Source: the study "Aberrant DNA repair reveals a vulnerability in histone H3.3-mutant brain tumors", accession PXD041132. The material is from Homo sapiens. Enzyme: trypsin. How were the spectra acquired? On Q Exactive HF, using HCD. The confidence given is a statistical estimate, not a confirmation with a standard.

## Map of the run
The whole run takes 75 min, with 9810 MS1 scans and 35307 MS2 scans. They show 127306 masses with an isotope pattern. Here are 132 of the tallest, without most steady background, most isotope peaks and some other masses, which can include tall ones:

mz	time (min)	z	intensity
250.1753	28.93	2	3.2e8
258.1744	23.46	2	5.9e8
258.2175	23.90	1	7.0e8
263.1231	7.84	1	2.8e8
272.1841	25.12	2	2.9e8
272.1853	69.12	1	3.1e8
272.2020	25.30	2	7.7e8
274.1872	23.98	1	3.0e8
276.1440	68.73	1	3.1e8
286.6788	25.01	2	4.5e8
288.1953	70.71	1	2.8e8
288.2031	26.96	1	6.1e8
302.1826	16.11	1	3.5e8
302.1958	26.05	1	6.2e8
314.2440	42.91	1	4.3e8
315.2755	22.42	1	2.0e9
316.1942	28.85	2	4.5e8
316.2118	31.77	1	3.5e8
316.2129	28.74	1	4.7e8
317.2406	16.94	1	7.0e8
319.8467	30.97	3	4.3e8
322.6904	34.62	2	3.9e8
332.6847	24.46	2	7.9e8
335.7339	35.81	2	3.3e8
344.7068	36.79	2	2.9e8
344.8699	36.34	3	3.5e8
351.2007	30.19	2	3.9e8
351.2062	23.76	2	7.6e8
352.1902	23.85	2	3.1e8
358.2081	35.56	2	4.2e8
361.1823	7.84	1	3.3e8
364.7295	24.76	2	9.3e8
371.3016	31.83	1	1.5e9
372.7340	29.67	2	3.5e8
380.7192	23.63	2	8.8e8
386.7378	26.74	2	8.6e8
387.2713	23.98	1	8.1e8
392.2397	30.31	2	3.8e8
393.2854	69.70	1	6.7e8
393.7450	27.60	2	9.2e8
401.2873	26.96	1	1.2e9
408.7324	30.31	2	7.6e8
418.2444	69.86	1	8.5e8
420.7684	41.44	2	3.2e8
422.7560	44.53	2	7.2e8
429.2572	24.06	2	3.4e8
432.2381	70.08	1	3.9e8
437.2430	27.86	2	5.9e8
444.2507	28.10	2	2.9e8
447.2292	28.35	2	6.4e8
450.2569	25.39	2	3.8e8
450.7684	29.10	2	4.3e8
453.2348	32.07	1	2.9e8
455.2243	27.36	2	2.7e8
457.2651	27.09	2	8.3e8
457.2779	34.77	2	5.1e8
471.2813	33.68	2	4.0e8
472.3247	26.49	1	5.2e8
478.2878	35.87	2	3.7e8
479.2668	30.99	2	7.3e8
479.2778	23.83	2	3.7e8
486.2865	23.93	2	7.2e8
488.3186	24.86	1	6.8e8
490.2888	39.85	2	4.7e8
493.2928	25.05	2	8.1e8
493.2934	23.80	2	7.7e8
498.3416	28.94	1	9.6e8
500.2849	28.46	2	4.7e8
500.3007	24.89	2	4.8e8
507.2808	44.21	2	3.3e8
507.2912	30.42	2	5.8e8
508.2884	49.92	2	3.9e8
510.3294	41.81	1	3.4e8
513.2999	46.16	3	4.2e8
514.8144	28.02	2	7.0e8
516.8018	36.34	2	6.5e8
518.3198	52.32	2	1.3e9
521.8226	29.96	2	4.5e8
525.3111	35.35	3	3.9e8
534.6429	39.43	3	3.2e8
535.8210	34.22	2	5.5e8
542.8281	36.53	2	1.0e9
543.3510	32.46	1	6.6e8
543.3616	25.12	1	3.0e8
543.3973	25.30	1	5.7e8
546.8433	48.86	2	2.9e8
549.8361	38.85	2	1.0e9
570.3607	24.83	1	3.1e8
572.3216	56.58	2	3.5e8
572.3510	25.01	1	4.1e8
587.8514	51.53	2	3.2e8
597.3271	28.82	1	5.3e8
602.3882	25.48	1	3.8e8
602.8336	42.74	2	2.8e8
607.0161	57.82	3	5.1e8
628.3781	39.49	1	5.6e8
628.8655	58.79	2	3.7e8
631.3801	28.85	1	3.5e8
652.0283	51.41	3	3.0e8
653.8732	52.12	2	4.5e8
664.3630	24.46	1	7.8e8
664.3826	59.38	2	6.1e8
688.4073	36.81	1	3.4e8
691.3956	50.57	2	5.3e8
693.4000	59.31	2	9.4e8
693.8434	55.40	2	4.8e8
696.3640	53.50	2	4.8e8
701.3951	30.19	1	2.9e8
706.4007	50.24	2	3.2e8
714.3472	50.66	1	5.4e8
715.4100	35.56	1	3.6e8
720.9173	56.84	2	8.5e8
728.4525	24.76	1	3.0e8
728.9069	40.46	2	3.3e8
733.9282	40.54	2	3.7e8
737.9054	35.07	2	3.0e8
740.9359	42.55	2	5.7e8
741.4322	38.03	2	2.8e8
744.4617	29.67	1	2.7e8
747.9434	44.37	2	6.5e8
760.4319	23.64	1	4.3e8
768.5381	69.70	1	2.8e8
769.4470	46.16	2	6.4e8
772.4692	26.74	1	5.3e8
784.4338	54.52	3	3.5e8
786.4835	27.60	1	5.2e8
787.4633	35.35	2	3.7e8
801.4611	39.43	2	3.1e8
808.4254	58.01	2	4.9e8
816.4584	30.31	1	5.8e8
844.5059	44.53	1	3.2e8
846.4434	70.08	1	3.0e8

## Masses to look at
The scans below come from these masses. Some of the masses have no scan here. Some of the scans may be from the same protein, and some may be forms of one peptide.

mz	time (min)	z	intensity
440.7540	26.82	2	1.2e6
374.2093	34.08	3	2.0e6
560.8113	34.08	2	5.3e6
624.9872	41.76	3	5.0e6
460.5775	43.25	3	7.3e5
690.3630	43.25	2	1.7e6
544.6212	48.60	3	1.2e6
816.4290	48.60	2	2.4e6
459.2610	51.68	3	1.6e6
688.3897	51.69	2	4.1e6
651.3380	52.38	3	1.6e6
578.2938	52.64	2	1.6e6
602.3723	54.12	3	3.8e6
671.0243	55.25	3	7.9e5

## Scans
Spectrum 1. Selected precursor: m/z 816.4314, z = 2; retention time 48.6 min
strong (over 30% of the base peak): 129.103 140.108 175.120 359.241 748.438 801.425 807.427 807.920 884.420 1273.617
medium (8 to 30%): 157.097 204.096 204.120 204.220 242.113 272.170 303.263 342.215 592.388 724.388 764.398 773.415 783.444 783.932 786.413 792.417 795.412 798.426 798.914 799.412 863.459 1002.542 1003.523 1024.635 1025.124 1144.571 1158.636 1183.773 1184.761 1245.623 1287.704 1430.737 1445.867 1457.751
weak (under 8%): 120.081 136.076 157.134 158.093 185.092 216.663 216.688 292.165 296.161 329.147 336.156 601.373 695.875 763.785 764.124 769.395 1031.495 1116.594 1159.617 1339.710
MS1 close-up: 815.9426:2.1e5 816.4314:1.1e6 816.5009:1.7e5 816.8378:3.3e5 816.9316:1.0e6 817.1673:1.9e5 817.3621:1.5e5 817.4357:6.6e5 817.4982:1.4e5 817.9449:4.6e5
Matched peaks:
- y_1 +R, 175.120
- y_2 +K[Propionyl], 359.241
- y_4 +IE, 601.373
- y_5 +F, 748.438
- y_6 +D, 863.459
- y_11 2+, 695.875
- y_12 2+ +G, 724.388
- b_2 +SP, 185.092
- b_3 +G, 242.113
- b_4 +S, 329.147
- b_8, 769.395
- b_9 +D, 884.420
- b_10 +F, 1031.495
- b_11 +I, 1144.571
- b_12 +E, 1273.617
- b_13 +K[Propionyl], 1457.751
- y_1-NH3, 158.093
- y_2-NH3, 342.215
- y_7-NH3, 1002.542
- y_9-NH3, 1158.636
- y_12-NH3, 1430.737
- y_13-NH3 2+, 764.398
- a_2, 157.097
- a_12, 1245.623
- prec-H2O 2+, 807.427
- prec-NH3 2+, 807.920
- immonium F, 120.081
Peptide: SPGSQGVRDFIEK[Propionyl]R
Certainty: 90%
Competing matches: n/a

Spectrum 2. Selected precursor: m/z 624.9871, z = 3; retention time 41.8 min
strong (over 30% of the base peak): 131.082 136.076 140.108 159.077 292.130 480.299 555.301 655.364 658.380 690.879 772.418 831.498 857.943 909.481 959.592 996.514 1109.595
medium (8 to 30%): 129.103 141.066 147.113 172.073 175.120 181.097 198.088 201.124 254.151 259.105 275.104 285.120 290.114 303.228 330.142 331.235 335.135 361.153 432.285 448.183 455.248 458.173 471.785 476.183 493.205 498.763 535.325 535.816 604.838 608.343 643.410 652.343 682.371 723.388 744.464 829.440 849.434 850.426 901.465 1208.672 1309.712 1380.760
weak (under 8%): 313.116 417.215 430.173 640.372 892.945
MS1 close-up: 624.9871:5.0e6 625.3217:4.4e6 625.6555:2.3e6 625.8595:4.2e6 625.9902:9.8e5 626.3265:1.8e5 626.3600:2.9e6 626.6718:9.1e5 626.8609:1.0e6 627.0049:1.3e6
Matched peaks:
- y_1 +K, 147.113
- y_2 +K[Propionyl], 331.235
- y_3 +T, 432.285
- y_5 +PE, 658.380
- y_6 +N, 772.418
- y_7 +H, 909.481
- y_7 2+, 455.248
- y_8 +S, 996.514
- y_8 2+, 498.763
- y_9 +I, 1109.595
- y_9 2+, 555.301
- y_10 +V, 1208.672
- y_10 2+, 604.838
- y_11 +T, 1309.712
- y_11 2+, 655.364
- y_12 +A, 1380.760
- y_12 2+, 690.879
- y_14 2+ +NY, 829.440
- y_15 2+ +G, 857.943
- y_16 2+ +S, 901.465
- b_2 +AS, 159.077
- b_4 +GN, 330.142
- b_5 +Y, 493.205
- y_1-H2O, 129.103
- y_5-H2O, 640.372
- y_12-NH3 2+, 682.371
- y_15-NH3 2+, 849.434
- y_16-NH3 2+, 892.945
- b_2-H2O, 141.066
- b_3-H2O, 198.088
- b_4-NH3, 313.116
- b_5-NH3, 476.183
- a_2, 131.082
- internal-GN, 172.073
- internal-TV, 201.124
- internal-SGN, 259.105
- internal-GNY, 335.135
- immonium Y, 136.076
Peptide: ASGNYATVISHNPETK[Propionyl]K
Certainty: 90%
Competing matches: n/a

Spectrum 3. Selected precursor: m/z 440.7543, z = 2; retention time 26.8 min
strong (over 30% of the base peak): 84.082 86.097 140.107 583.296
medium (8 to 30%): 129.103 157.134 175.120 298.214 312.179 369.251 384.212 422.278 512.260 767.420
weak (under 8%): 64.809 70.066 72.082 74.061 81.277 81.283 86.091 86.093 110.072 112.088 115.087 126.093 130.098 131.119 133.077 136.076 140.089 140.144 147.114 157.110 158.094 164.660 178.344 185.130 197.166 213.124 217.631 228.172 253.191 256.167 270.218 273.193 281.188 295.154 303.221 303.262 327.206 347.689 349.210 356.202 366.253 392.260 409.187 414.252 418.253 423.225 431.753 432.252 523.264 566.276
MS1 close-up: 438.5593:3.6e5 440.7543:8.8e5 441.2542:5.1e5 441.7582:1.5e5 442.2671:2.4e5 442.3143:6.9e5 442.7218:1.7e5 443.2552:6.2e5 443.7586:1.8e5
Matched peaks:
- y_1 +R, 175.120
- y_2 +H, 312.179
- y_4 +AE, 512.260
- y_5 +A, 583.296
- y_6 +K[Propionyl], 767.420
- y_6 2+, 384.212
- b_2 +LK[Propionyl], 298.214
- b_3 +A, 369.251
- y_1-H2O, 157.110
- y_1-NH3, 158.094
- y_2-NH3, 295.154
- b_2-NH3, 281.188
- b_4-H2O, 422.278
- a_2, 270.218
- prec-H2O 2+, 431.753
- internal-K[Propionyl]A-CO, 228.172
- internal-K[Propionyl]A, 256.167
- internal-K[Propionyl]AA, 327.206
- internal-AAEH, 409.187
- immonium L/I, 86.097
- immonium H, 110.072
- immonium R-NH3, 112.088
Peptide: LK[Propionyl]AAEHR
Certainty: 90%
Competing matches: n/a

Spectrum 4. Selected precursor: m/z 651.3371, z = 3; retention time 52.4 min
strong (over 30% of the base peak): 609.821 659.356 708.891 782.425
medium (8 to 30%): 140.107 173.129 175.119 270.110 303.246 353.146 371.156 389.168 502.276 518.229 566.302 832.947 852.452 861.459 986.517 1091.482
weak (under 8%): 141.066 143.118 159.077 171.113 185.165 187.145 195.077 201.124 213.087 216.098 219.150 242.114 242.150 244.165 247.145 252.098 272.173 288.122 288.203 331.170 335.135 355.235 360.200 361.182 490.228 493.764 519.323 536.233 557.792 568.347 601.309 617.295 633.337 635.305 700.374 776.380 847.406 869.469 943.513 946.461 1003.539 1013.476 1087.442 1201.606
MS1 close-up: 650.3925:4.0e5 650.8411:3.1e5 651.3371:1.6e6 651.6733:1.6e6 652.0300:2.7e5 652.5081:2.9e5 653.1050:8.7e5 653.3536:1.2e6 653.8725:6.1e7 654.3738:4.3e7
Matched peaks:
- y_1 +R, 175.119
- y_4 +GGA, 360.200
- y_9, 1003.539
- y_9 2+, 502.276
- y_10 2+ +Q, 566.302
- y_11 2+ +S, 609.821
- y_12 2+ +V, 659.356
- y_13 2+ +V, 708.891
- y_14 2+ +F, 782.425
- y_15 2+ +T, 832.947
- y_16 2+ +G, 861.459
- b_3 +[Acetyl]-STG, 288.122
- b_4 +T, 389.168
- b_5 +F, 536.233
- b_6 +V, 635.305
- y_7-NH3, 776.380
- y_9-NH3, 986.517
- y_9-NH3 2+, 493.764
- y_10-NH3 2+, 557.792
- y_11-NH3, 1201.606
- y_11-NH3 2+, 601.309
- y_13-NH3 2+, 700.374
- y_16-H2O 2+, 852.452
- b_2-H2O, 213.087
- b_3-H2O, 270.110
- b_4-H2O, 371.156
- b_5-H2O, 518.229
- b_6-H2O, 617.295
- internal-TG-H2O, 141.066
- internal-TG, 159.077
- internal-SQ, 216.098
- internal-FV-CO, 219.150
- internal-FV, 247.145
Peptide: [Acetyl]-STGTFVVSQPLNYRGGAR
Certainty: 99%
Competing matches: n/a

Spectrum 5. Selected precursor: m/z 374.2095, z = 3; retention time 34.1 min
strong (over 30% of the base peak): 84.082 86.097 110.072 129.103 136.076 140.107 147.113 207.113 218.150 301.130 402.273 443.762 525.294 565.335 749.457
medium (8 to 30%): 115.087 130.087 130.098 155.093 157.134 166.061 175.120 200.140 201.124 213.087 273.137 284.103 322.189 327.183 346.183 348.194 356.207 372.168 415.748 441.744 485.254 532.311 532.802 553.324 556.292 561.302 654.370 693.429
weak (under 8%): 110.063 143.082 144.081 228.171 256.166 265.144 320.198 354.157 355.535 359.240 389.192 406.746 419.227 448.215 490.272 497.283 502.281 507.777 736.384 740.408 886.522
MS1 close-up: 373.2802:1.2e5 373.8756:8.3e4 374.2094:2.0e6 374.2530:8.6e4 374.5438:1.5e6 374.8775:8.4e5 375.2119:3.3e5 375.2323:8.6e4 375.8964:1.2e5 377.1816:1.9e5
Matched peaks:
- y_1 +K, 147.113
- y_2 +A, 218.150
- y_3 +K[Propionyl], 402.273
- y_4 +Y, 565.335
- y_5 +K[Propionyl], 749.457
- y_6 +H, 886.522
- y_6 2+, 443.762
- y_7 2+ +Y, 525.294
- b_3 +AYH, 372.168
- b_4 +K[Propionyl], 556.292
- y_1-H2O, 129.103
- y_1-NH3, 130.087
- y_2-H2O, 200.140
- y_2-NH3, 201.124
- b_3-H2O, 354.157
- a_2, 207.113
- internal-K[Propionyl]A-CO, 228.171
- internal-K[Propionyl]A, 256.166
- internal-YH-CO, 273.137
- internal-YH, 301.130
- internal-K[Propionyl]Y-CO, 320.198
- internal-HK[Propionyl], 322.189
- internal-K[Propionyl]Y, 348.194
- internal-YK[Propionyl]A, 419.227
- internal-YHK[Propionyl], 485.254
- internal-K[Propionyl]YK[Propionyl], 532.311
- immonium K-NH3, 84.082
- immonium H, 110.072
- immonium Y, 136.076
Peptide: AYHK[Propionyl]YK[Propionyl]AK
Certainty: 90%
Competing matches: n/a

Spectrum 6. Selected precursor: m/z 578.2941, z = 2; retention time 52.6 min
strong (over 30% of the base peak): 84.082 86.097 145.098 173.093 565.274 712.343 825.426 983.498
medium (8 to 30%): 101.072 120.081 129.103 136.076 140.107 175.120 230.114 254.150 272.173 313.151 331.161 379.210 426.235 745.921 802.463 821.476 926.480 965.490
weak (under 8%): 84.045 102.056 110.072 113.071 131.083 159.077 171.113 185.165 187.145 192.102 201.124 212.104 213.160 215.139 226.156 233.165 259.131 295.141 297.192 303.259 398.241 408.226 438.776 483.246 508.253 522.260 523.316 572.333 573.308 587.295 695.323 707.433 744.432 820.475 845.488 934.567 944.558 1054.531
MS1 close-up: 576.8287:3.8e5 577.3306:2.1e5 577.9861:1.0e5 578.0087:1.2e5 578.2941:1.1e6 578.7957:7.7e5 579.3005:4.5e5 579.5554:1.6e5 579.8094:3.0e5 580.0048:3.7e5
Matched peaks:
- y_1 +R, 175.120
- y_3 +GF, 379.210
- y_4 +E, 508.253
- y_5 +G, 565.274
- y_6 +F, 712.343
- y_7 +L, 825.426
- y_8 +T, 926.480
- y_9 +G, 983.498
- y_10 +A, 1054.531
- b_2 +TA, 173.093
- b_3 +G, 230.114
- b_4 +T, 331.161
- y_6-NH3, 695.323
- y_9-H2O, 965.490
- y_9-H2O 2+, 483.246
- b_3-H2O, 212.104
- b_4-H2O, 313.151
- b_5-H2O, 426.235
- b_6-H2O, 573.308
- a_2, 145.098
- internal-GT-CO, 131.083
- internal-GT, 159.077
- internal-TL-CO, 187.145
- internal-TL, 215.139
- immonium E-H2O, 84.045
- immonium L/I, 86.097
- immonium E, 102.056
- immonium F, 120.081
Peptide: TAGTLFGEGFR
Certainty: 99%
Competing matches: n/a

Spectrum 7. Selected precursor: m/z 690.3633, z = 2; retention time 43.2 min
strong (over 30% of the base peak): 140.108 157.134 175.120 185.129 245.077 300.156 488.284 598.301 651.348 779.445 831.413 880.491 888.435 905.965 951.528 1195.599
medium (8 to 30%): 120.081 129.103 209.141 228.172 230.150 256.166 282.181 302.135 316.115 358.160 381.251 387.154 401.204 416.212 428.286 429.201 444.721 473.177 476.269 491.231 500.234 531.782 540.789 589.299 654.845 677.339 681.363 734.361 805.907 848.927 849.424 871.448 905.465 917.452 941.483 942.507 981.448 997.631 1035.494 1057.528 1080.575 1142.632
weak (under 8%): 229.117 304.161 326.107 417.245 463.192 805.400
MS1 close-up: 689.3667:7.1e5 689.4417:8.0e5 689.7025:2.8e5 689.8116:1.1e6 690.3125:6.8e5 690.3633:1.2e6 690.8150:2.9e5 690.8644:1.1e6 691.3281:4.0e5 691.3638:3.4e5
Matched peaks:
- y_1 +R, 175.120
- y_2 +E, 304.161
- y_3 +L, 417.245
- y_4 +A, 488.284
- y_5 +Y, 651.348
- y_6 +K, 779.445
- y_7 +T, 880.491
- y_8 +A, 951.528
- y_8 2+, 476.269
- y_9 +E, 1080.575
- y_9 2+, 540.789
- y_10 +D, 1195.599
- y_10 2+, 598.301
- y_11 2+ +L, 654.845
- b_2 +AL, 185.129
- b_3 +D, 300.156
- b_4 +E, 429.201
- b_5 +A, 500.234
- y_9-H2O 2+, 531.782
- y_10-H2O 2+, 589.299
- a_2, 157.134
- a_4, 401.204
- prec-H2O 2+, 681.363
- internal-LD, 229.117
- internal-TK, 230.150
- internal-DE, 245.077
- internal-EAT, 302.135
- internal-DEA, 316.115
- internal-LDE, 358.160
Peptide: ALDEATKYALER
Certainty: 99%
Competing matches: n/a

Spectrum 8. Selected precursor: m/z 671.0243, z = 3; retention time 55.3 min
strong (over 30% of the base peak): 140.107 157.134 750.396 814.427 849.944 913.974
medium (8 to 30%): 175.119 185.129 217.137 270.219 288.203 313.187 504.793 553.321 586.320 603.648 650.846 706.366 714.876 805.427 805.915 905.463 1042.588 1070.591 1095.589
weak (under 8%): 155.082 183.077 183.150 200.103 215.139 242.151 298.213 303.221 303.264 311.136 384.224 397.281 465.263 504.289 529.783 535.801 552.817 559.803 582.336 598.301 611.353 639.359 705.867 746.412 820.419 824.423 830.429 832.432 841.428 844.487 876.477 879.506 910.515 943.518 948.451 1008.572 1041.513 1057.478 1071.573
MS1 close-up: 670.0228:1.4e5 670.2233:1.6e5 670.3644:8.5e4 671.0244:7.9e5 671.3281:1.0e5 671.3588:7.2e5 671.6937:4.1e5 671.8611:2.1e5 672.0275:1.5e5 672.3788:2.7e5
Matched peaks:
- y_1 +R, 175.119
- y_2 +L, 288.203
- y_7 2+, 465.263
- y_8 2+ +E, 529.783
- y_9 2+ +L, 586.320
- y_10 2+ +E, 650.846
- y_11 2+ +Q, 714.876
- y_12 2+ +A, 750.396
- y_13 2+ +Q, 814.427
- y_14 2+ +A, 849.944
- y_15 2+ +Q, 913.974
- b_2 +AL, 185.129
- b_3 +Q, 313.187
- b_4 +A, 384.224
- y_11-H2O 2+, 705.867
- y_11-NH3 2+, 706.366
- y_13-H2O 2+, 805.427
- y_13-NH3 2+, 805.915
- y_14-NH3 2+, 841.428
- y_15-NH3 2+, 905.463
- a_2, 157.134
- internal-QA, 200.103
- internal-LQ, 242.151
Peptide: ALQAQAQELEELNRELR
Certainty: 99%
Competing matches: n/a

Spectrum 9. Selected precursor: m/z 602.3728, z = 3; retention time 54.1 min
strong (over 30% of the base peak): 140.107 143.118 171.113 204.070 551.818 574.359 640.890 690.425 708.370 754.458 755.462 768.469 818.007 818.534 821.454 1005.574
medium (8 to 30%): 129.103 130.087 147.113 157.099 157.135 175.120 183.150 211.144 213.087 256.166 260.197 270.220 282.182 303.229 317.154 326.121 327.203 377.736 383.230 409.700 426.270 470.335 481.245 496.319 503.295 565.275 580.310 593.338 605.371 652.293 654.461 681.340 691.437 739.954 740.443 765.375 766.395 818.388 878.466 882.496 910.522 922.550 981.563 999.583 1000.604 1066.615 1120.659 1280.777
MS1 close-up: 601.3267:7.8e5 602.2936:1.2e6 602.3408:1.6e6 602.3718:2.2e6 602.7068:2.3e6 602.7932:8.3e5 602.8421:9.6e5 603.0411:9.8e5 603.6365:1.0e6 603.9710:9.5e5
Matched peaks:
- y_1 +K, 147.113
- y_2 +L, 260.197
- y_4 +PI, 470.335
- y_5 +K[Propionyl], 654.461
- y_11 2+, 605.371
- y_12 +A, 1280.777
- y_12 2+, 640.890
- y_13 2+ +V, 690.425
- y_14 2+ +V, 739.954
- y_15 2+ +G, 768.469
- y_16 2+ +V, 818.007
- b_2 +AV, 171.113
- b_4 +VG, 327.203
- b_5 +V, 426.270
- y_1-H2O, 129.103
- y_1-NH3, 130.087
- a_2, 143.118
- internal-VVG, 256.166
Peptide: AVVGVVAGGGRIDK[Propionyl]PILK
Certainty: 90%
Competing matches: n/a

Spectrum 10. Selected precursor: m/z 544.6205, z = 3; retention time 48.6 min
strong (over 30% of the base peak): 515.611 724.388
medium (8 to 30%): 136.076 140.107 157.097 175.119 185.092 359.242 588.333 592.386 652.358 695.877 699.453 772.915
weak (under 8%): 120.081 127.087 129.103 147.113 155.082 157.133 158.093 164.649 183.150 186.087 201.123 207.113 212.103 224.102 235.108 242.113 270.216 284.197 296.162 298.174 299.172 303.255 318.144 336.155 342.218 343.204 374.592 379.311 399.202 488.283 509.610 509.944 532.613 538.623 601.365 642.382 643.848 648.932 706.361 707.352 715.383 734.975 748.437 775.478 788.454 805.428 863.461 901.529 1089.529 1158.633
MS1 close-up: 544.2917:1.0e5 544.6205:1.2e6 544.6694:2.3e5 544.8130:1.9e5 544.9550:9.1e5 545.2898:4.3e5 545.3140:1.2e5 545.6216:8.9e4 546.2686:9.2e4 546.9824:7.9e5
The same neutral mass as scan 1, at another charge and at about the same time. Shared peaks include scan 1's b_3, y_1, y_2, y_4, y_5, y_6, y_11 2+ and y_12 2+.
Matched peaks:
- y_1 +R, 175.119
- y_2 +K[Propionyl], 359.242
- y_3 +E, 488.283
- y_4 +I, 601.365
- y_5 +F, 748.437
- y_6 +D, 863.461
- y_9 2+ +GVR, 588.333
- y_10 2+ +Q, 652.358
- y_11 2+ +S, 695.877
- y_12 2+ +G, 724.388
- y_13 2+ +P, 772.915
- y_13 3+, 515.611
- b_2 +SP, 185.092
- b_3 +G, 242.113
- y_1-NH3, 158.093
- y_2-NH3, 342.218
- y_9-NH3, 1158.633
- y_10-NH3 2+, 643.848
- y_12-H2O 2+, 715.383
- b_3-H2O, 224.102
- a_2, 157.097
- prec-H2O 3+, 538.623
- internal-PG-CO, 127.087
- internal-PG, 155.082
- internal-QG, 186.087
- immonium F, 120.081
Peptide: SPGSQGVRDFIEK[Propionyl]R
Certainty: 90%
Competing matches: n/a

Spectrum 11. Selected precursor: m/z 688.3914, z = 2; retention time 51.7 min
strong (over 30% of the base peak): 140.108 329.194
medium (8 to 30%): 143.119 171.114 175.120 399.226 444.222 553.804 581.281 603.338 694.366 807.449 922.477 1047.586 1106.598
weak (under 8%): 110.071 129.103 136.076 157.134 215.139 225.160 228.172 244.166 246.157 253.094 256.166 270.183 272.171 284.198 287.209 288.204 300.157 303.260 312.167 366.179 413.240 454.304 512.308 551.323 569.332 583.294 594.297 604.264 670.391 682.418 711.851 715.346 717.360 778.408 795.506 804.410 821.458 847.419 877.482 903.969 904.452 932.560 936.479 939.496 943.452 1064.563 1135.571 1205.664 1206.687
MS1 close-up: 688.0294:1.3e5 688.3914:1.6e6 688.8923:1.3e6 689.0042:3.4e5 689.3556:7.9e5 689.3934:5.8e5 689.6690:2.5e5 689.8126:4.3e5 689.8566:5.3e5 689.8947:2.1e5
Matched peaks:
- y_1 +R, 175.120
- y_3 +PG, 329.194
- y_4 +D, 444.222
- y_5 +H, 581.281
- y_6 +I, 694.366
- y_7 +I, 807.449
- y_8 +D, 922.477
- y_9 +K[Propionyl], 1106.598
- y_9 2+, 553.804
- y_10 +V, 1205.664
- y_10 2+, 603.338
- b_2 +GI, 171.114
- b_3 +V, 270.183
- b_4 +K[Propionyl], 454.304
- b_5 +D, 569.332
- b_6 +I, 682.418
- b_7 +I, 795.506
- b_8 +H, 932.560
- b_9 +D, 1047.586
- y_3-NH3, 312.167
- b_5-H2O, 551.323
- a_2, 143.119
- internal-HD, 253.094
- internal-VK[Propionyl], 284.198
- internal-K[Propionyl]D, 300.157
- internal-IHD, 366.179
- internal-VK[Propionyl]D, 399.226
- internal-K[Propionyl]DI, 413.240
- internal-IVK[Propionyl]D, 512.308
- immonium H, 110.071
Peptide: GIVK[Propionyl]DIIHDPGR
Certainty: 90%
Competing matches: n/a

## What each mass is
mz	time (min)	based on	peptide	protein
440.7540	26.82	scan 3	LK[Propionyl]AAEHR	ATAD3A
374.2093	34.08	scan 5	AYHK[Propionyl]YK[Propionyl]AK	RPL8
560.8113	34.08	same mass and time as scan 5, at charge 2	AYHK[Propionyl]YK[Propionyl]AK	RPL8
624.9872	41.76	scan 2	ASGNYATVISHNPETK[Propionyl]K	RPL8
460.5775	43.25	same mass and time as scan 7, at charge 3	ALDEATKYALER	ACADM
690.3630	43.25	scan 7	ALDEATKYALER	ACADM
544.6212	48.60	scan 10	SPGSQGVRDFIEK[Propionyl]R	NDUFA2
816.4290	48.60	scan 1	SPGSQGVRDFIEK[Propionyl]R	NDUFA2
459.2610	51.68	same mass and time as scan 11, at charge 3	GIVK[Propionyl]DIIHDPGR	RPL8
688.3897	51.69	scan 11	GIVK[Propionyl]DIIHDPGR	RPL8
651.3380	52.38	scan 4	[Acetyl]-STGTFVVSQPLNYRGGAR	ALDH9A1
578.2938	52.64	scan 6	TAGTLFGEGFR	ATAD3A (or a close relative)
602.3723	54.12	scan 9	AVVGVVAGGGRIDK[Propionyl]PILK	RPL8
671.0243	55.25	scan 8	ALQAQAQELEELNRELR	RASSF7

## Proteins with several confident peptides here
- Scans 2, 5, 9 and 11: 4 peptides of Large ribosomal subunit protein uL2 (RPL8, P62917). These scans cover residues 43-54, 129-145, 164-181 and 185-192 of its 257 residues.
- Scans 3 and 6: 2 peptides of ATPase family AAA domain-containing protein 3A (ATAD3A, Q9NVI7). These scans cover residues 213-219 and 228-238 of its 586 residues. 1 of the peptides could also come from a close relative.